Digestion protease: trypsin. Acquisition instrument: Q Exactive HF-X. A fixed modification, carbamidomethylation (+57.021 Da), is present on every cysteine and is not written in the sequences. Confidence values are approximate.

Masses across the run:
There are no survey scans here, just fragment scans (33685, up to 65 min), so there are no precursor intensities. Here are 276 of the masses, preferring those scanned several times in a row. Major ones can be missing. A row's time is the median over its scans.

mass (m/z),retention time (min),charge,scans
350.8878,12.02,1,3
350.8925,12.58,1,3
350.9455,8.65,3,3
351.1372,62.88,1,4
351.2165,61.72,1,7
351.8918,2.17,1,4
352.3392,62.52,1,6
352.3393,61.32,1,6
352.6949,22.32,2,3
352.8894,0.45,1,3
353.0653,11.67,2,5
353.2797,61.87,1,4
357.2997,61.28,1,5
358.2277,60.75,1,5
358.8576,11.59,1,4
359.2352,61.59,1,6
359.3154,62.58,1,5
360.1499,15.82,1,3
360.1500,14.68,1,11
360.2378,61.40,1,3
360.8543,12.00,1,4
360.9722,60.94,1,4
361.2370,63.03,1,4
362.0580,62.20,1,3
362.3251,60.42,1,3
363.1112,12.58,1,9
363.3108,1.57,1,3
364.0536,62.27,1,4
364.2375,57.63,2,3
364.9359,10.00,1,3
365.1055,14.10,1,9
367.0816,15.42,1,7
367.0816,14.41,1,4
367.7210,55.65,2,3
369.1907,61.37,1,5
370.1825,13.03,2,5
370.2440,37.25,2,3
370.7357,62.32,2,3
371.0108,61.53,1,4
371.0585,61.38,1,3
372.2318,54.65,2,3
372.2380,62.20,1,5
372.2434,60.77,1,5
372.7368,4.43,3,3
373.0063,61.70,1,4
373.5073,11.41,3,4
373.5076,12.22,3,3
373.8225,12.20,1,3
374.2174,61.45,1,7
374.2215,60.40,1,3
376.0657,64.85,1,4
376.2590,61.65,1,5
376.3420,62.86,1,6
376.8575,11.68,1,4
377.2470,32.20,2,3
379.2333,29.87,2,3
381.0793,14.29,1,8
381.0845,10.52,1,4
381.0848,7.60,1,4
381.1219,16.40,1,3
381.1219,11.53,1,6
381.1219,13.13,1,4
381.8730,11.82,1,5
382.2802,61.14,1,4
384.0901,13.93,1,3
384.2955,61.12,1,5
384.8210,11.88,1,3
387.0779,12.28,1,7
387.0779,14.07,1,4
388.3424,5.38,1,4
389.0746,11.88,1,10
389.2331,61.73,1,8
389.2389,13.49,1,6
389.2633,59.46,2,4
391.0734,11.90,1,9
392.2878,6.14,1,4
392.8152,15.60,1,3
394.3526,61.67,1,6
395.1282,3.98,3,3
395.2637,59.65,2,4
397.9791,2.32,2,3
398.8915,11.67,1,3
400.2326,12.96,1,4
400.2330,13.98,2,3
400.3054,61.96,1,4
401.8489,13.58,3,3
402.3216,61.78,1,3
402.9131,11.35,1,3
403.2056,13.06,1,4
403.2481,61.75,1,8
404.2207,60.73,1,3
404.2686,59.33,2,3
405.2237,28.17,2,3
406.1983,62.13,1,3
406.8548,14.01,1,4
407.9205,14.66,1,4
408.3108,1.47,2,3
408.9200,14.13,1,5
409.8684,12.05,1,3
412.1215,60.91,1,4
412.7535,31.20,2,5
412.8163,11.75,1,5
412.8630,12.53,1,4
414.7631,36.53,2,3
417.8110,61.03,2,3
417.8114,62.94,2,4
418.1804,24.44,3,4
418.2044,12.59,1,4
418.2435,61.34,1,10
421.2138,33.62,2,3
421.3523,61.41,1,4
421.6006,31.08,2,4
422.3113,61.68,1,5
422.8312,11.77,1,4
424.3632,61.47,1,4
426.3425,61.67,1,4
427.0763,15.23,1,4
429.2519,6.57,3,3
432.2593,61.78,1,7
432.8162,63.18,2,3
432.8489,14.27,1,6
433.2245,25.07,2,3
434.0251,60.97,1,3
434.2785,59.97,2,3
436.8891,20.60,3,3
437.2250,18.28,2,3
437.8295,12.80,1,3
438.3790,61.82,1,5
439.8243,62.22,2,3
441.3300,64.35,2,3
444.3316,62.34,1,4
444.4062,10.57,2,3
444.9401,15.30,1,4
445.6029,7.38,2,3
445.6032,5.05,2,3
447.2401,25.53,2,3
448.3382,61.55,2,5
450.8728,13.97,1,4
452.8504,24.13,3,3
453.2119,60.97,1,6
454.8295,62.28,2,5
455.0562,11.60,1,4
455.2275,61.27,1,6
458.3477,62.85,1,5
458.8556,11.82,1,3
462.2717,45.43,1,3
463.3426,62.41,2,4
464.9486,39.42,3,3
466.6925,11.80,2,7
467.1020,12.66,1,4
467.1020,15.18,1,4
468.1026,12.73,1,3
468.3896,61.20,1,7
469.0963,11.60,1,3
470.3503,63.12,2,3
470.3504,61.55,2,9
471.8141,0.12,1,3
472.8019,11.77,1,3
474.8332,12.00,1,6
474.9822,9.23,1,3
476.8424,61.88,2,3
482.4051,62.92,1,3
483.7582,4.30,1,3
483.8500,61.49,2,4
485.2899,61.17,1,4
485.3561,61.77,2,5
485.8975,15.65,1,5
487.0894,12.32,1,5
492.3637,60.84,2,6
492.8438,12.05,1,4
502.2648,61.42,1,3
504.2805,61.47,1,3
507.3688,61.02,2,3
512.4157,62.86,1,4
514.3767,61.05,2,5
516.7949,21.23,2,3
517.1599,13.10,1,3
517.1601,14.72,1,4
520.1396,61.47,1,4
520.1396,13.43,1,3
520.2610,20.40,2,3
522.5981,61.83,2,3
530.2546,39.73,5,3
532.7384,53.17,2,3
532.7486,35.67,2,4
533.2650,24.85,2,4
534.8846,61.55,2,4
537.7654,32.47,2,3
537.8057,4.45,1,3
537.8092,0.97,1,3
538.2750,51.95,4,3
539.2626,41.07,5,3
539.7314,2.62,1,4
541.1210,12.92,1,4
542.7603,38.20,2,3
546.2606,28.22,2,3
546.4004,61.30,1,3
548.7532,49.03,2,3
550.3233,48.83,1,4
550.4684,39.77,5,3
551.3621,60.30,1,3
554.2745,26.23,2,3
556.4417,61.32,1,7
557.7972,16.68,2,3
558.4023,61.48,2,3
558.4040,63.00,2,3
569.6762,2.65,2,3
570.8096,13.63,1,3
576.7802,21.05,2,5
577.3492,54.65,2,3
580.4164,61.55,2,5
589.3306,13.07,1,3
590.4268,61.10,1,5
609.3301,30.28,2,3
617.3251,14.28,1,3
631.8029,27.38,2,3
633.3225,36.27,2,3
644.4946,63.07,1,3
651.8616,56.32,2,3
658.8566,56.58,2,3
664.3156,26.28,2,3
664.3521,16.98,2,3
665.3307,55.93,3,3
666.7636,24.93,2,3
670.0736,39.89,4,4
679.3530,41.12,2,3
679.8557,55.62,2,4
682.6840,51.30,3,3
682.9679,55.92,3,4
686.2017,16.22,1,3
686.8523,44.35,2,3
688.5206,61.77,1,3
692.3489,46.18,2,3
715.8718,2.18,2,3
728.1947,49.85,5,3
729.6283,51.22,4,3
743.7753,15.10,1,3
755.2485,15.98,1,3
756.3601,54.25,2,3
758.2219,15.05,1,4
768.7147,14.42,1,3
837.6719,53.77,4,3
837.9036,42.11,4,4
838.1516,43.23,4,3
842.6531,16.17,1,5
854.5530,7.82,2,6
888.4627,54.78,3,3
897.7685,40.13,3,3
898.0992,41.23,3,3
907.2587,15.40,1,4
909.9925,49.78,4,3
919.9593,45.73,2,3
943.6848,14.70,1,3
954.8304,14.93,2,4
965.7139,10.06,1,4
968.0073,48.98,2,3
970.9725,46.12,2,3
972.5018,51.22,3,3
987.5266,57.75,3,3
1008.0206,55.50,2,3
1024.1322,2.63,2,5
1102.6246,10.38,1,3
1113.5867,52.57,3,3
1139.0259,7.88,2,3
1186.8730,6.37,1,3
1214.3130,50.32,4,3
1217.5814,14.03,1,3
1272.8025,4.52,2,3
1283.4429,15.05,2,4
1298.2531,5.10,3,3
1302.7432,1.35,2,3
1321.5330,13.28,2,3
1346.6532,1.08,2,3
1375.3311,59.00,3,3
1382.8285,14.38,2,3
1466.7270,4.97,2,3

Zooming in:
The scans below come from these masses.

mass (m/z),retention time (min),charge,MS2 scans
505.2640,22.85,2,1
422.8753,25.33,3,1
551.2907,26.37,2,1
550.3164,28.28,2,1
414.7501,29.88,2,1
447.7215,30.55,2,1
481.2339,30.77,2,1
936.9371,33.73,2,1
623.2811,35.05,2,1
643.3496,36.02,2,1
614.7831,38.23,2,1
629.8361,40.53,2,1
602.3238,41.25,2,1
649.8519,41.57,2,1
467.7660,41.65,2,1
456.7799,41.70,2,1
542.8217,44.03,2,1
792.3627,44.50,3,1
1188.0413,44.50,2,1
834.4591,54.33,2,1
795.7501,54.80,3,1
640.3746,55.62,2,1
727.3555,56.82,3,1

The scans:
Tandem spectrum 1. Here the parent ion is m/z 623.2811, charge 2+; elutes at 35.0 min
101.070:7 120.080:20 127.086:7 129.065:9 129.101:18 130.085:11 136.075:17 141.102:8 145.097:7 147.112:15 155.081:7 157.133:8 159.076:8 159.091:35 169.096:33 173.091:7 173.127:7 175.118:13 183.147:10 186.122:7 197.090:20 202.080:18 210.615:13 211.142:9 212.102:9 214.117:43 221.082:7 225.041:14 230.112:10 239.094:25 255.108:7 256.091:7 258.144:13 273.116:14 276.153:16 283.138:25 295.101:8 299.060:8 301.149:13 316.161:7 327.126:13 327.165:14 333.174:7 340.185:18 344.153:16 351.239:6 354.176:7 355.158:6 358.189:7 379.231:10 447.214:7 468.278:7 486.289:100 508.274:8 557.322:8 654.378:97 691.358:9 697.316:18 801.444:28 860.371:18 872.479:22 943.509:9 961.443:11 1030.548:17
Interpreted peaks: a2 at 101.07, b2 at 129.07, y1-H2O at 129.10, y1-NH3 at 130.09, immonium Y at 136.08, y1 at 147.11, immonium W at 159.09, y2-H2O at 258.14, y2 at 276.15, y3 at 333.17, y4 at 447.21, y6 at 697.32, y7 at 860.37
Proposed sequence: AGAWYSYNGEK
ID confidence: near certain, 99%

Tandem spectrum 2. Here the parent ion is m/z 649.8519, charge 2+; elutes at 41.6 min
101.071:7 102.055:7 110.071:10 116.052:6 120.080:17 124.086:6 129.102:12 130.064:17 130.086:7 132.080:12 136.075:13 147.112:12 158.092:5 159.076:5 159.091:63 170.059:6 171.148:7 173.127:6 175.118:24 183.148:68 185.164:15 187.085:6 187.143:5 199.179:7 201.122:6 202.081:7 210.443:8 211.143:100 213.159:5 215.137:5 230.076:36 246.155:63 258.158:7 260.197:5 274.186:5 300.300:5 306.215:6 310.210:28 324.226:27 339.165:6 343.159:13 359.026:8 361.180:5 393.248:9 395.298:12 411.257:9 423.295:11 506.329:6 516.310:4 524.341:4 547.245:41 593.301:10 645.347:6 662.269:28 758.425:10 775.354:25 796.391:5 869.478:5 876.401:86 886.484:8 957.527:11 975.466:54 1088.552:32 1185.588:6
Interpreted peaks: immonium E at 102.06, y1-NH3 at 158.09, VT-CO internal at 173.13, y1 at 175.12, a2 at 183.15, LV-CO internal at 185.16, TI-CO internal at 187.14, VT internal at 201.12, b2 at 211.14, LV internal at 213.16, TI internal at 215.14, y2 at 246.16, b3-H2O at 306.22, PLV internal at 310.21, b3 at 324.23, y3 at 361.18, a4 at 395.30, PLVT internal at 411.26, b4 at 423.30, b5-H2O at 506.33, b5 at 524.34, y5 at 547.25, y11++ at 593.30, y6 at 662.27, y7 at 775.35, y8 at 876.40, y9 at 975.47, y10 at 1088.55
Proposed sequence: LPLVTIDGEDAR
ID confidence: near certain, 99%

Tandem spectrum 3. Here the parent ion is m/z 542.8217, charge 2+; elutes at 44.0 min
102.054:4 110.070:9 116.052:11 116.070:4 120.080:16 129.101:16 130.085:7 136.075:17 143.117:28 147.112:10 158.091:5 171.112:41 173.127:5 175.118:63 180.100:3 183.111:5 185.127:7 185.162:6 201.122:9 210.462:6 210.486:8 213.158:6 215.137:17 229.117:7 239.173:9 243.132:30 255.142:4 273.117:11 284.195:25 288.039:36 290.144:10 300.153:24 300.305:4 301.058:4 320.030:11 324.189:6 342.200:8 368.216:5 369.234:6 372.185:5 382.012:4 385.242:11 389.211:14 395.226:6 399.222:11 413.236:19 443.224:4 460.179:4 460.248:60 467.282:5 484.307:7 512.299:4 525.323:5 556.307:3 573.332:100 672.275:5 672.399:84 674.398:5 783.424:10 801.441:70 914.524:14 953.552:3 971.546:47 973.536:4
Interpreted peaks: immonium E at 102.05, a2 at 143.12, y1-NH3 at 158.09, b2 at 171.11, y1 at 175.12, IA internal at 185.13, VI-CO internal at 185.16, EV-CO internal at 201.12, VI internal at 213.16, LE-CO internal at 215.14, EV internal at 229.12, LE internal at 243.13, y2-NH3 at 273.12, b3 at 284.20, y2 at 290.14, GLE internal at 300.15, LEV-H2O internal at 324.19, LEV internal at 342.20, y3-NH3 at 372.19, a4 at 385.24, y3 at 389.21, b4-H2O at 395.23, GLEV internal at 399.22, b4 at 413.24, y4-NH3 at 443.22, y4 at 460.25, a5 at 484.31, b5 at 512.30, y5-NH3 at 556.31, y5 at 573.33, y6 at 672.40, y7-H2O at 783.42, y7 at 801.44, y8 at 914.52, y9 at 971.55
Proposed sequence: LGLEVIAVDR
ID confidence: near certain, 99%

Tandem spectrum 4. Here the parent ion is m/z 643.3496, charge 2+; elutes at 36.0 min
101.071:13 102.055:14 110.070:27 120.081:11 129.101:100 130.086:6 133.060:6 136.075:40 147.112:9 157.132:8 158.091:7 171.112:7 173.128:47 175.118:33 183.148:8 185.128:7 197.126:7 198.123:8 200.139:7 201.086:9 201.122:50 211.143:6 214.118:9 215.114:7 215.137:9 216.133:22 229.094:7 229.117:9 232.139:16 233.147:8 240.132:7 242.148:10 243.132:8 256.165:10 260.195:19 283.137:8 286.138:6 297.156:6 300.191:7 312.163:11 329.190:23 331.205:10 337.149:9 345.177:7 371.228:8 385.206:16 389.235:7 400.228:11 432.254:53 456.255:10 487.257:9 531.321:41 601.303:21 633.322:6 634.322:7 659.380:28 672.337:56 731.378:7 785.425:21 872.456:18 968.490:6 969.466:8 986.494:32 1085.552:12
Interpreted peaks: y1-NH3 at 158.09, a2 at 173.13, y1 at 175.12, b2 at 201.12, y2-NH3 at 215.11, y2 at 232.14, b3 at 300.19, y3-NH3 at 312.16, y3 at 329.19, y4 at 400.23, y5 at 487.26, y6 at 601.30, y7 at 672.34, y8 at 785.43, y9 at 872.46, y10-H2O at 968.49, y10-NH3 at 969.47, y10 at 986.49, y11 at 1085.55
Proposed sequence: SLVNSIANSAPGR
ID confidence: near certain, 99%

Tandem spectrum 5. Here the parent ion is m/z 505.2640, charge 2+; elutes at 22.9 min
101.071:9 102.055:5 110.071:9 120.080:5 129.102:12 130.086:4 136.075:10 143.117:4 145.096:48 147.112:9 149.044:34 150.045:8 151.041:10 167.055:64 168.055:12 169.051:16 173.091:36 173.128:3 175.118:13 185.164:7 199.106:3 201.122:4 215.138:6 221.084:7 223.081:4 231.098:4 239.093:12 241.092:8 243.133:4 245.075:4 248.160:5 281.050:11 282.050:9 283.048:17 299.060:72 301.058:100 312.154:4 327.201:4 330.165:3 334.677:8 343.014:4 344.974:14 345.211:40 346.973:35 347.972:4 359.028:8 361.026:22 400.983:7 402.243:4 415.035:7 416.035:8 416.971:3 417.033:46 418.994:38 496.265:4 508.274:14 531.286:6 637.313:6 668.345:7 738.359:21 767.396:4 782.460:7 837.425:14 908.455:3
Interpreted peaks: immonium E at 102.06, y1-H2O at 129.10, y1-NH3 at 130.09, immonium Y at 136.08, a2 at 145.10, y1 at 147.11, b2 at 173.09, y2 at 248.16, VTE-H2O internal at 312.15, y3-H2O at 327.20, VTE internal at 330.17, y3 at 345.21, prec-H2O++ at 496.27, y4 at 508.27, y5 at 637.31, y6 at 738.36, y7 at 837.43, y8 at 908.46
Proposed sequence: TAVTEYPTK
ID confidence: near certain, 99%

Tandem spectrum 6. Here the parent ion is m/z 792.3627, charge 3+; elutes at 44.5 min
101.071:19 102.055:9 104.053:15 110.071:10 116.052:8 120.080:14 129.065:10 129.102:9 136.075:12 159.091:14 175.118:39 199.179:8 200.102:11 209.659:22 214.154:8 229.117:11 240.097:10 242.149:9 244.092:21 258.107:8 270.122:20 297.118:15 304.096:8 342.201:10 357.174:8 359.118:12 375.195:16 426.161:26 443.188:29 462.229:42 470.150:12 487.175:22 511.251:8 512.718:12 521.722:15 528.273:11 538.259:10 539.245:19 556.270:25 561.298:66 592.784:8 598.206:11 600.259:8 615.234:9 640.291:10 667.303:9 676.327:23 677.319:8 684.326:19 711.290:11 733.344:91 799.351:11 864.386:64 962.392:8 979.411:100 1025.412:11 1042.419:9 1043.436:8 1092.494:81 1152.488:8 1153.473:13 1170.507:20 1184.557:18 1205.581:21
Interpreted peaks: a1 at 101.07, immonium E at 102.06, immonium M at 104.05, y1 at 175.12, b2 at 200.10, IQ-CO internal at 214.15, LD internal at 229.12, EQ-H2O internal at 240.10, IQ internal at 242.15, NE internal at 244.09, EQ internal at 258.11, b3-NH3 at 297.12, DMG internal at 304.10, ILD internal at 342.20, NEI internal at 357.17, DNE internal at 359.12, y3 at 375.20, b4-NH3 at 426.16, b4 at 443.19, y4 at 462.23, QDNE internal at 487.18, a5 at 528.27, b5-H2O at 538.26, b5-NH3 at 539.25, b5 at 556.27, y5 at 561.30, b6-NH3 at 667.30, y6 at 676.33, b6 at 684.33, y7 at 733.34, b7 at 799.35, y8 at 864.39, y9-NH3 at 962.39, y9 at 979.41, b9-NH3 at 1025.41, y10 at 1092.49, b10-H2O at 1152.49, b10-NH3 at 1153.47, b10 at 1170.51, y11 at 1205.58
Proposed sequence: QANEIQDNEQILDMGDVSAER
ID confidence: near certain, 99%

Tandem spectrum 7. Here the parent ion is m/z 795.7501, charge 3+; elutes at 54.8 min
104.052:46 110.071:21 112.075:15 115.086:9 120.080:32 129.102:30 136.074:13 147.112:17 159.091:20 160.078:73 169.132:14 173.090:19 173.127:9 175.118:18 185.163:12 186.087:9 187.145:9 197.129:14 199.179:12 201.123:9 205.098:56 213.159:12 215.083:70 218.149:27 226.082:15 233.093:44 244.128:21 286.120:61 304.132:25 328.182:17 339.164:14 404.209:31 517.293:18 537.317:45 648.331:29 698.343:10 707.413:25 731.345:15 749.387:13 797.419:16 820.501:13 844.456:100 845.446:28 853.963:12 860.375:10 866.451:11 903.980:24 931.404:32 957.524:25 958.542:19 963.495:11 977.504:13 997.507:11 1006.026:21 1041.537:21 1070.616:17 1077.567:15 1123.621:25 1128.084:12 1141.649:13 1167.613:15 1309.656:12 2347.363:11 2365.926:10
Interpreted peaks: immonium M at 104.05, immonium H at 110.07, immonium F at 120.08, y1-H2O at 129.10, y1 at 147.11, TA internal at 173.09, y2-NH3 at 201.12, a2 at 205.10, b2-H2O at 215.08, y2 at 218.15, b2 at 233.09, TAA internal at 244.13, b3-H2O at 286.12, b3 at 304.13, y4 at 404.21, y5 at 517.29, y6 at 648.33, y8 at 844.46, y18++ at 903.98, y9 at 957.52, y19++ at 977.50, y20-NH3++ at 997.51, y20++ at 1006.03, y21++ at 1041.54, y10 at 1070.62, y11 at 1141.65
Proposed sequence: MTAAGFTLAGADHAIIPVMLGEAK
ID confidence: near certain, 99%

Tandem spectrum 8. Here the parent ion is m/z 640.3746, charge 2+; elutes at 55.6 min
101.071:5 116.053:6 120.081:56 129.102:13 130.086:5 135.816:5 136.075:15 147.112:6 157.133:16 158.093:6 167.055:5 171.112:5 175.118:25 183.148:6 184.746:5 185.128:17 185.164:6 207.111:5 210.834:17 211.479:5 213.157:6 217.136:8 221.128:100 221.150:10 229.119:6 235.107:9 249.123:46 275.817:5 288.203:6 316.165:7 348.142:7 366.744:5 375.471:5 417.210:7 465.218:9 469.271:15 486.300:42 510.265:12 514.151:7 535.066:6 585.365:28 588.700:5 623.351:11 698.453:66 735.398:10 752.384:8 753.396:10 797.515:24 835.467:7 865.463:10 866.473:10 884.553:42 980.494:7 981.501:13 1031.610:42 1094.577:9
Interpreted peaks: immonium F at 120.08, y1-NH3 at 158.09, y1 at 175.12, VI-CO internal at 185.16, FS-CO internal at 207.11, VI internal at 213.16, a2 at 221.13, FS internal at 235.11, b2 at 249.12, b4-H2O at 465.22, y4-NH3 at 469.27, y4 at 486.30, y5 at 585.37, y6 at 698.45, y7 at 797.52, y8 at 884.55, y9 at 1031.61
Proposed sequence: TFFSVIVPLTR
ID confidence: near certain, 99%
Another precursor seems to contribute: LALDIEIATYR, charge 2, m/z 639.36; its peaks: b2 at 185.13, y4 at 510.27, y5 at 623.35, y6 at 752.38, y8 at 980.49

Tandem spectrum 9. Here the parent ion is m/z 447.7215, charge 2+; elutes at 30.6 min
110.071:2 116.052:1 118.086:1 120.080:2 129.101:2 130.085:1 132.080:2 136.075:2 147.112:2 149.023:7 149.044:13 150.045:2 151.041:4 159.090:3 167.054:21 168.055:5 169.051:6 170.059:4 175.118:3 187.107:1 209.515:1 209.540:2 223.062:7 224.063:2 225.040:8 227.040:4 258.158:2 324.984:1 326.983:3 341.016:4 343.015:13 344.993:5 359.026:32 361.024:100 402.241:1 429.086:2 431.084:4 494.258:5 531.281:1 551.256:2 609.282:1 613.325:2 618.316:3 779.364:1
Interpreted peaks: y1-H2O at 129.10, y1-NH3 at 130.09, immonium Y at 136.08, y1 at 147.11, immonium W at 159.09, a2 at 258.16, y4 at 494.26, y5 at 609.28
Proposed sequence: WVDPSYK
ID confidence: very likely, 90%

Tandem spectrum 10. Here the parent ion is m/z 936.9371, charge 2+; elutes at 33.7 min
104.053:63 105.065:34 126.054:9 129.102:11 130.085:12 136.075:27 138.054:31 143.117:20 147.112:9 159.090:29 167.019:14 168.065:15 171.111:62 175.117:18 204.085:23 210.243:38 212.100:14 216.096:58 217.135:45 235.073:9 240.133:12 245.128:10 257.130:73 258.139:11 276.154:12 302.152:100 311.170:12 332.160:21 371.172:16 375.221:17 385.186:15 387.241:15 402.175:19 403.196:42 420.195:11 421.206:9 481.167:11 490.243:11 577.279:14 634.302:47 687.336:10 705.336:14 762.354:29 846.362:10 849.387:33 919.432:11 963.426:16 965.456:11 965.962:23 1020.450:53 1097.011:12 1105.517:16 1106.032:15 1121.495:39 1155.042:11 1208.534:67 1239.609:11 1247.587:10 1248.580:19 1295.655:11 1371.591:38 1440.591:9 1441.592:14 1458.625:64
Interpreted peaks: immonium M at 104.05, y1-H2O at 129.10, y1-NH3 at 130.09, immonium Y at 136.08, a2 at 143.12, y1 at 147.11, b2 at 171.11, SGA internal at 216.10, MI-CO internal at 217.14, MI internal at 245.13, y2-H2O at 258.14, y2 at 276.15, b3 at 302.15, MIS internal at 332.16, y3 at 375.22, AMIS internal at 403.20, y4 at 490.24, y5 at 577.28, y6 at 634.30, y7-H2O at 687.34, y7 at 705.34, y8 at 762.35, y9 at 849.39, y10 at 963.43, y11 at 1020.45, y12 at 1121.50, y13 at 1208.53, y14 at 1371.59, y15-H2O at 1440.59, y15-NH3 at 1441.59, y15 at 1458.63
Proposed sequence: VAMISYSTGNSGAGSDVEK
ID confidence: near certain, 99%

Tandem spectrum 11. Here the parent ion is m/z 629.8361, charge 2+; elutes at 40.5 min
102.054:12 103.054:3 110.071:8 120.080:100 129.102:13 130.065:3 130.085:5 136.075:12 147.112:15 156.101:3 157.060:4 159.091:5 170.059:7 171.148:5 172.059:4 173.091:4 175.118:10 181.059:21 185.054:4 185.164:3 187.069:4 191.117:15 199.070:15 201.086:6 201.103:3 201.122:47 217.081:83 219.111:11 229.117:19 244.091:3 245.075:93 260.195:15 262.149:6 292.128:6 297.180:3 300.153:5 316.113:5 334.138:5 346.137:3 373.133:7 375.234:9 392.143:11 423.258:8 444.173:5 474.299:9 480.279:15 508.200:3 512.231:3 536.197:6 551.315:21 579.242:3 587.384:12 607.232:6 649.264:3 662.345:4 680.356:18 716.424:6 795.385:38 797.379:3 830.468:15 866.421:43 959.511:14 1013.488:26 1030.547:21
Interpreted peaks: immonium E at 102.05, y1 at 175.12, a2 at 201.12, b2 at 229.12, y2 at 262.15, b3 at 300.15, ENE internal at 373.13, y3 at 375.23, AENE internal at 444.17, y4 at 474.30, y5 at 587.38, y6 at 716.42, y7 at 830.47, b8-H2O at 866.42, y8 at 959.51, y9 at 1030.55
Proposed sequence: DIAENELVLSR
ID confidence: near certain, 99%
Another precursor seems to contribute: DEFADEAGYLK, charge 2, m/z 629.28; its peaks: y1 at 147.11, b2 at 245.08, y2 at 260.20, b3 at 392.14, y3 at 423.26, y4 at 480.28, y5 at 551.32, y6 at 680.36, y7 at 795.39, y9 at 1013.49

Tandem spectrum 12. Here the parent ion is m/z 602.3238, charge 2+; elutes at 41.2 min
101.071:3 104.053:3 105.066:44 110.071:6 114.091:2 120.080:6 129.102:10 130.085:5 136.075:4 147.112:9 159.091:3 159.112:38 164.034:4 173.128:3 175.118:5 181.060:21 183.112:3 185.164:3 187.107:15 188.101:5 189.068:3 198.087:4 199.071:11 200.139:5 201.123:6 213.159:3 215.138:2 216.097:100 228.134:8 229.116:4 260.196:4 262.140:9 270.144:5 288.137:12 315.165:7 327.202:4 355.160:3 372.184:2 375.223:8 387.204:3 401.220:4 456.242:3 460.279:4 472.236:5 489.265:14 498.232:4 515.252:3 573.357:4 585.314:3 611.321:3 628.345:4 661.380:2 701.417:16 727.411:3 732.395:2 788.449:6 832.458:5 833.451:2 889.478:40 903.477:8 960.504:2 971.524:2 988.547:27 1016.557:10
Interpreted peaks: immonium Q at 101.07, immonium M at 104.05, y1-H2O at 129.10, y1-NH3 at 130.09, y1 at 147.11, VL-CO internal at 185.16, a2 at 188.10, GM internal at 189.07, b2-H2O at 198.09, b2-NH3 at 199.07, QV-CO internal at 200.14, LD-CO internal at 201.12, VL internal at 213.16, b2 at 216.10, QV internal at 228.13, LD internal at 229.12, y2 at 262.14, VGM internal at 288.14, b3 at 315.17, VLN internal at 327.20, b4-NH3 at 355.16, b4 at 372.18, y3 at 375.22, VGMV internal at 387.20, GMVL internal at 401.22, LNLD internal at 456.24, y4-NH3 at 472.24, y4 at 489.27, y6 at 701.42, y7 at 832.46, y8 at 889.48, y9-NH3 at 971.52, y9 at 988.55
Proposed sequence: SQVGMVLNLDK
ID confidence: near certain, 99%

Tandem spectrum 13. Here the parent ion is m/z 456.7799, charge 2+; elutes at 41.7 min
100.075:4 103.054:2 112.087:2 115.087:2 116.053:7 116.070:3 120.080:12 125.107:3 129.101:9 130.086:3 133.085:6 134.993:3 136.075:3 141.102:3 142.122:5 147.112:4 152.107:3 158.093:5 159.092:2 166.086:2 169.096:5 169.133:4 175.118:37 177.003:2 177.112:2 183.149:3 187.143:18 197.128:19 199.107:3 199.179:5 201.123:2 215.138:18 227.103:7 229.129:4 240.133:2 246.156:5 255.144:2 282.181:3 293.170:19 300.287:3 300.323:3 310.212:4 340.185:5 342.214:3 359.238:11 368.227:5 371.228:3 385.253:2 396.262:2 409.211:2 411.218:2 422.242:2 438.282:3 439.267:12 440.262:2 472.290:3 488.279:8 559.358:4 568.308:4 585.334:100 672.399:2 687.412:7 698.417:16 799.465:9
Interpreted peaks: immonium R-NH3 at 112.09, y1-NH3 at 158.09, y1 at 175.12, a2 at 187.14, b2-H2O at 197.13, PE-CO internal at 199.11, b2 at 215.14, PE internal at 227.10, y2-NH3 at 229.13, y2 at 246.16, y5++ at 293.17, b3-H2O at 310.21, IPE internal at 340.19, y3-NH3 at 342.21, y3 at 359.24, y4 at 488.28, y5-NH3 at 568.31, y5 at 585.33, y6 at 698.42, y7 at 799.47
Proposed sequence: LTIPELAR
ID confidence: near certain, 99%

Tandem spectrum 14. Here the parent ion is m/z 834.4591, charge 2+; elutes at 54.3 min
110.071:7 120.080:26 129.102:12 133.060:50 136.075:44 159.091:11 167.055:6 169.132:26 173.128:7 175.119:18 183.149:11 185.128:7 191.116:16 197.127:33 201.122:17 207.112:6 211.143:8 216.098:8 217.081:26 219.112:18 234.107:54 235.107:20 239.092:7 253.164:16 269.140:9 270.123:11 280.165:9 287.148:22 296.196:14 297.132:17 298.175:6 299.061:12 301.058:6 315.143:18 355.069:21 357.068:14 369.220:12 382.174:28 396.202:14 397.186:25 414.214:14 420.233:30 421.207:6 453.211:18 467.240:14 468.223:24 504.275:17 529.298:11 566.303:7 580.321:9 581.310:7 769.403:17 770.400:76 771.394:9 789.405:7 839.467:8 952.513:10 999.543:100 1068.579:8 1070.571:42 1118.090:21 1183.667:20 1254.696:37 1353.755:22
Interpreted peaks: immonium W at 159.09, y1 at 175.12, a2 at 287.15, b2-H2O at 297.13, b2 at 315.14, b3-H2O at 396.20, b3-NH3 at 397.19, b3 at 414.21, b4-H2O at 467.24, b4-NH3 at 468.22, y4 at 504.28, b5-H2O at 580.32, b5-NH3 at 581.31, y7-H2O at 771.39, y7 at 789.41, y9 at 999.54, y10 at 1070.57, y11 at 1183.67, y12 at 1254.70, y13 at 1353.76
Proposed sequence: QWVALAPLAVDESLR
ID confidence: near certain, 99%

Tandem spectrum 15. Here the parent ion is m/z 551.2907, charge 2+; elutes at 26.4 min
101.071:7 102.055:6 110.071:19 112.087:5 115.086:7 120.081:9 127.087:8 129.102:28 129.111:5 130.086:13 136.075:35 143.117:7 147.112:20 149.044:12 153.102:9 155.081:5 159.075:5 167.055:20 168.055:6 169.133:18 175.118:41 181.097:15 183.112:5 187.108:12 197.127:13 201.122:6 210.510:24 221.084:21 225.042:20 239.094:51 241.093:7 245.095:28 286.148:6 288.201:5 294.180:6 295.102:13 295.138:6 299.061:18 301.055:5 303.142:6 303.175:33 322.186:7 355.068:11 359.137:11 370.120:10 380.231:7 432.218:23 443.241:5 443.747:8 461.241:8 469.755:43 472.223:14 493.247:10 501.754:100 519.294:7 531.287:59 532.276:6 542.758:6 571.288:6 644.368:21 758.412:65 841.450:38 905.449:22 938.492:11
Interpreted peaks: immonium Q at 101.07, immonium E at 102.06, immonium R-NH3 at 112.09, immonium R at 129.11, a2 at 169.13, y1 at 175.12, b2 at 197.13, y2-NH3 at 286.15, y2 at 303.18, PM[Oxidation]N internal at 359.14, y3 at 432.22, y8-CH4SO++ at 469.76, PM[Oxidation]NI internal at 472.22, y8++ at 501.75, y4 at 531.29, b5 at 571.29, y5 at 644.37, y6 at 758.41, y7-CH4SO at 841.45, y7 at 905.45
Proposed sequence: VPM[Oxidation]NIVEQR
ID confidence: near certain, 99%

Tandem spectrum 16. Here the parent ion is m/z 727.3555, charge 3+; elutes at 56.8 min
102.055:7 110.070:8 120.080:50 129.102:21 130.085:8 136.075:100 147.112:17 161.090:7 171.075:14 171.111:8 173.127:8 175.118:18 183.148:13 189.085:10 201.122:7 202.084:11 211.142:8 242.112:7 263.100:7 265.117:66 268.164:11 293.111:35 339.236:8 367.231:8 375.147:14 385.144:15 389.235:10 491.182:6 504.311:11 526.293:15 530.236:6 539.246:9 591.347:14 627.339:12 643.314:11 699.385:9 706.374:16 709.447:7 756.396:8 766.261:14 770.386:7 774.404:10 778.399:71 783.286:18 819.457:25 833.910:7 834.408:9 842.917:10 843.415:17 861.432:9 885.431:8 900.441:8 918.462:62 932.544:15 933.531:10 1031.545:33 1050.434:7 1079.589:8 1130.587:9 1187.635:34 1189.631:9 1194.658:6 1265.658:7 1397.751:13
Interpreted peaks: immonium E at 102.06, immonium H at 110.07, immonium F at 120.08, y1-H2O at 129.10, y1-NH3 at 130.09, immonium Y at 136.08, y1 at 147.11, LG internal at 171.11, PL-CO internal at 183.15, PL internal at 211.14, FD internal at 263.10, a2 at 265.12, PLG internal at 268.16, b2 at 293.11, PLGV internal at 367.23, y3 at 389.24, FDNN internal at 491.18, y4 at 526.29, y5 at 627.34, y13++ at 699.39, y6-H2O at 756.40, b6-NH3 at 766.26, y6 at 774.40, b6 at 783.29, y7-H2O at 843.42, y7 at 861.43, y8-H2O at 900.44, y8 at 918.46, y9 at 1031.55, b9 at 1050.43, y10 at 1130.59, y11 at 1187.64, y13 at 1397.75
Proposed sequence: YEFDNNPLGVIGSFTHLEK
ID confidence: very likely, 90%

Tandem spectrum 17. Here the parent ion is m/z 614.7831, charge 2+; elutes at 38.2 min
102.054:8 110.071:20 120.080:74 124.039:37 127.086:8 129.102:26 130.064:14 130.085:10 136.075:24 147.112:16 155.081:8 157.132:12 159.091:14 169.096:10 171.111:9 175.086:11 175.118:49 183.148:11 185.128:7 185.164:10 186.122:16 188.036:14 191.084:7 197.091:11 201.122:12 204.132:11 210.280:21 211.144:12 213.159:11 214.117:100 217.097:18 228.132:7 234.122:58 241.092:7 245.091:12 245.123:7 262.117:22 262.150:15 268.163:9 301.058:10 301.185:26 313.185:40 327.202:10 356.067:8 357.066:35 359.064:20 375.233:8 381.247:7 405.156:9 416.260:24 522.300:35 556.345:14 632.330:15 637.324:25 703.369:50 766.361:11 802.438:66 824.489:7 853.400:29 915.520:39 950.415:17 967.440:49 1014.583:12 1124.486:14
Interpreted peaks: immonium E at 102.05, immonium F at 120.08, y1 at 175.12, a2 at 234.12, b2-NH3 at 245.09, y2-NH3 at 245.12, b2 at 262.12, y2 at 262.15, y3 at 375.23, y4 at 522.30, y5 at 637.32, y6 at 766.36, y7 at 853.40, y8-NH3 at 950.42, y8 at 967.44
Proposed sequence: NFNSEDFISR
ID confidence: near certain, 99%

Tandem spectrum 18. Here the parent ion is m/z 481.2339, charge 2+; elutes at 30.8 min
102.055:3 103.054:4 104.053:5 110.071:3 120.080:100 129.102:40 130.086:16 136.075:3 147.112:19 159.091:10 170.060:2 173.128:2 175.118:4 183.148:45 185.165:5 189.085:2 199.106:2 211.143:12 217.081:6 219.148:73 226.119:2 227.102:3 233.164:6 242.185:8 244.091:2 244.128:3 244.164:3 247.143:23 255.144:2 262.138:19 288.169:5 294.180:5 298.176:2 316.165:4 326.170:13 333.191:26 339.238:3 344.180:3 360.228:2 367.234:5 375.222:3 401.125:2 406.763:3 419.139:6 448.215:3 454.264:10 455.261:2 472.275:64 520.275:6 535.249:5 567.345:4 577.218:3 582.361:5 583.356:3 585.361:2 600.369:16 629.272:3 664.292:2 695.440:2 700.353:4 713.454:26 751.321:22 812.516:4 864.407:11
Interpreted peaks: immonium E at 102.06, y1-H2O at 129.10, y1-NH3 at 130.09, y1 at 147.11, immonium W at 159.09, a2 at 183.15, b2 at 211.14, b3 at 298.18, y2-NH3 at 316.17, y2 at 333.19, SESD internal at 419.14, y3 at 448.22, y4 at 535.25, b6 at 629.27, y5 at 664.29, y6 at 751.32, y7 at 864.41
Proposed sequence: PLSESDWK
ID confidence: near certain, 99%

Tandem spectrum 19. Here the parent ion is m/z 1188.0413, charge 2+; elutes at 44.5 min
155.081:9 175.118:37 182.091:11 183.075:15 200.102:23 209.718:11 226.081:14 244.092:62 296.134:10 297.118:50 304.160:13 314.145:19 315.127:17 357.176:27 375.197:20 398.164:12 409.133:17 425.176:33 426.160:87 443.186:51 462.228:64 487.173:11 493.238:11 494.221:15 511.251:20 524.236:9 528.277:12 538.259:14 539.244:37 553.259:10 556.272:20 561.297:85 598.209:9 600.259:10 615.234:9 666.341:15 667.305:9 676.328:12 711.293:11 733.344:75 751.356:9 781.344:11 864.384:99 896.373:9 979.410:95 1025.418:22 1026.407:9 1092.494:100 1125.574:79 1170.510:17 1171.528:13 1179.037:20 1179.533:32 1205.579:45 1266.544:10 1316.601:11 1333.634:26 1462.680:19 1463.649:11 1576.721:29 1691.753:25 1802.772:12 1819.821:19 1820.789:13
The same neutral mass as scan 6, in a different charge state and at about the same time. The peaks in common include scan 6's y4, y5, y6, y7, y8, y9, y10 and y11.
Interpreted peaks: y1 at 175.12, b2-H2O at 182.09, b2-NH3 at 183.08, b2 at 200.10, NE-H2O internal at 226.08, NE internal at 244.09, b3-H2O at 296.13, b3-NH3 at 297.12, y2 at 304.16, b3 at 314.15, ANE internal at 315.13, NEI internal at 357.18, y3 at 375.20, b4-H2O at 425.18, b4-NH3 at 426.16, b4 at 443.19, y4 at 462.23, QDNE internal at 487.17, a5 at 528.28, b5-H2O at 538.26, b5-NH3 at 539.24, b5 at 556.27, y5 at 561.30, b6-NH3 at 667.31, y6 at 676.33, y7 at 733.34, b7-H2O at 781.34, y8 at 864.38, b8-NH3 at 896.37, y9 at 979.41, b9-NH3 at 1025.42, y10 at 1092.49, prec-H2O++ at 1179.04, prec-NH3++ at 1179.53, y11 at 1205.58, b11-NH3 at 1266.54, y12-NH3 at 1316.60, y12 at 1333.63, y13 at 1462.68, y14 at 1576.72, y15 at 1691.75, y16-NH3 at 1802.77
Proposed sequence: QANEIQDNEQILDMGDVSAER
ID confidence: near certain, 99%

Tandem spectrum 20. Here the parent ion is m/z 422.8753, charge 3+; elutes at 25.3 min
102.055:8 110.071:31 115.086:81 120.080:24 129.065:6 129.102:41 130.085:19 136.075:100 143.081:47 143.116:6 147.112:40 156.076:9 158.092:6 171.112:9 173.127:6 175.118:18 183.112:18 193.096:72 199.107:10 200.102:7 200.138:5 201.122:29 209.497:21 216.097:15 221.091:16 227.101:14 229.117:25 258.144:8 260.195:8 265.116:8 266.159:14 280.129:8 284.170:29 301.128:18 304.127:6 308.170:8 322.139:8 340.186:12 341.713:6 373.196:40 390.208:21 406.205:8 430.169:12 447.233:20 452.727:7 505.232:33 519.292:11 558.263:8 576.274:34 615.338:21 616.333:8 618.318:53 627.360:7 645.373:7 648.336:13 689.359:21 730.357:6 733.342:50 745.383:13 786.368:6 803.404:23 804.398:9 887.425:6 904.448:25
Interpreted peaks: immonium E at 102.06, immonium H at 110.07, a2 at 115.09, AG internal at 129.07, y1-H2O at 129.10, y1-NH3 at 130.09, immonium Y at 136.08, b2 at 143.08, y1 at 147.11, GY-CO internal at 193.10, b3 at 200.10, TN internal at 216.10, GY internal at 221.09, YT internal at 265.12, y2-H2O at 266.16, y4-NH3++ at 280.13, y2 at 284.17, YH internal at 301.13, GYT-H2O internal at 304.13, GYT internal at 322.14, EYH internal at 430.17, y3 at 447.23, y7++ at 452.73, y4-H2O at 558.26, y4 at 576.27, y5 at 689.36, y6-NH3 at 786.37, y6 at 803.40, y7-NH3 at 887.43, y7 at 904.45
Proposed sequence: AAGYTNIEYHK
ID confidence: near certain, 99%

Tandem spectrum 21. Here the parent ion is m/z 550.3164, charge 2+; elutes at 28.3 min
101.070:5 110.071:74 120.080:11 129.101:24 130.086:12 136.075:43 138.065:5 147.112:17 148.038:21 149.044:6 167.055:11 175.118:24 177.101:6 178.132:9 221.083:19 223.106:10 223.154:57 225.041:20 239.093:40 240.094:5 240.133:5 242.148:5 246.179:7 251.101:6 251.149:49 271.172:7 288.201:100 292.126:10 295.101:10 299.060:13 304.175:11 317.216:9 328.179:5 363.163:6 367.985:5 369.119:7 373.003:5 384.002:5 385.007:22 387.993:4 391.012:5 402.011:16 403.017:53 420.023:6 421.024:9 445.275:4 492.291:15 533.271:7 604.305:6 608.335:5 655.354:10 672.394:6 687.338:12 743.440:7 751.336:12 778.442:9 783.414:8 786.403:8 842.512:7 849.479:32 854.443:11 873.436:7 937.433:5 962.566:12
Interpreted peaks: immonium Q at 101.07, immonium H at 110.07, y1-H2O at 129.10, y1-NH3 at 130.09, immonium Y at 136.08, y1 at 147.11, a2 at 223.15, LAG internal at 242.15, y2 at 246.18, b2 at 251.15, b3-H2O at 304.18, y3 at 317.22, b6++ at 328.18, YQA internal at 363.16, y4 at 445.28, b5 at 492.29, y5 at 608.34, b6 at 655.35, y7 at 778.44, b7 at 783.41, y8 at 849.48, b8 at 854.44, y9 at 962.57
Proposed sequence: HLAGIYQAVK
ID confidence: near certain, 99%

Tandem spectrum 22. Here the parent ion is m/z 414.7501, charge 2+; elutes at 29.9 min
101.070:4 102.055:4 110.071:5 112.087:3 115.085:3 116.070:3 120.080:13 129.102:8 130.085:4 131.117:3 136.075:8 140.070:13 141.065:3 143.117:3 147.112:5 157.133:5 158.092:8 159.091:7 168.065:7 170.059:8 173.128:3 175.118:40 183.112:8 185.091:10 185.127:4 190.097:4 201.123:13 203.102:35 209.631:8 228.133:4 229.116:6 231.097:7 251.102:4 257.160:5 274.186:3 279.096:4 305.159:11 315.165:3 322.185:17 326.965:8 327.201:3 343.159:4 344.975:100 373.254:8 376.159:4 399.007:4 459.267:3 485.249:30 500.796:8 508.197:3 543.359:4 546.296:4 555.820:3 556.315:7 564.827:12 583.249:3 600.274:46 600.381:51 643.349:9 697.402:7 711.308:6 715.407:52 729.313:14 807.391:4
Interpreted peaks: immonium R-NH3 at 112.09, y1-NH3 at 158.09, y1 at 175.12, a2 at 201.12, GGI internal at 228.13, b2 at 229.12, y2-NH3 at 257.16, y2 at 274.19, a4 at 315.17, GGIV internal at 327.20, b4 at 343.16, y3 at 373.25, y5 at 543.36, y6 at 600.38, y7-H2O at 697.40, y7 at 715.41
Proposed sequence: IDGGIVVR
ID confidence: near certain, 99%

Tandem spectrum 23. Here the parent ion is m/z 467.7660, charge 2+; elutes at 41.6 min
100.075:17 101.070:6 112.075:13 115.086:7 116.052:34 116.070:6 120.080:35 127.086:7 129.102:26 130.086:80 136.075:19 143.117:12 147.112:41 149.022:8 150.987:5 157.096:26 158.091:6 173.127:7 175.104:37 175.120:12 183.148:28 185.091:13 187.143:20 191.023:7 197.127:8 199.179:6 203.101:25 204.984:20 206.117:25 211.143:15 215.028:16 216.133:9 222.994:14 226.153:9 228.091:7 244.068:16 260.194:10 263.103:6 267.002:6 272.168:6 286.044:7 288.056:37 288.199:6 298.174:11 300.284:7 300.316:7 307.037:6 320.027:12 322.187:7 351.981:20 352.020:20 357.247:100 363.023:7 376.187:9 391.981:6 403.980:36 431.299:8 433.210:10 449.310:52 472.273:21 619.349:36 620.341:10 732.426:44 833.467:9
Interpreted peaks: immonium F at 120.08, y1-H2O at 129.10, y1-NH3 at 130.09, y1 at 147.11, a2 at 175.10, b2-H2O at 185.09, b2 at 203.10, y2 at 260.19, b3-H2O at 298.17, y3 at 357.25, IFD internal at 376.19, y4 at 472.27, y5 at 619.35, y6 at 732.43, y7 at 833.47
Proposed sequence: TTIFDPIK
ID confidence: near certain, 99%

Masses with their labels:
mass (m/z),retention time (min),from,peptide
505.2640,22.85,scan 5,TAVTEYPTK
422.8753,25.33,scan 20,AAGYTNIEYHK
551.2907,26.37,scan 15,VPM[Oxidation]NIVEQR
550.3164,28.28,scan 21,HLAGIYQAVK
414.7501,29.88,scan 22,IDGGIVVR
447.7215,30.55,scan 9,WVDPSYK
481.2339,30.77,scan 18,PLSESDWK
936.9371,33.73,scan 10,VAMISYSTGNSGAGSDVEK
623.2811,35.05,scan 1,AGAWYSYNGEK
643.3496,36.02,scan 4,SLVNSIANSAPGR
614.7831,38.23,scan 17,NFNSEDFISR
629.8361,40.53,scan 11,DIAENELVLSR
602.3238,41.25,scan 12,SQVGMVLNLDK
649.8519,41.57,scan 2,LPLVTIDGEDAR
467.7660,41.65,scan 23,TTIFDPIK
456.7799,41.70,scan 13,LTIPELAR
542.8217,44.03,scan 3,LGLEVIAVDR
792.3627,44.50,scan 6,QANEIQDNEQILDMGDVSAER
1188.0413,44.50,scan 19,QANEIQDNEQILDMGDVSAER
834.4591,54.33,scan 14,QWVALAPLAVDESLR
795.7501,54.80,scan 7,MTAAGFTLAGADHAIIPVMLGEAK
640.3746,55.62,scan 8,TFFSVIVPLTR
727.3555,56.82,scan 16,YEFDNNPLGVIGSFTHLEK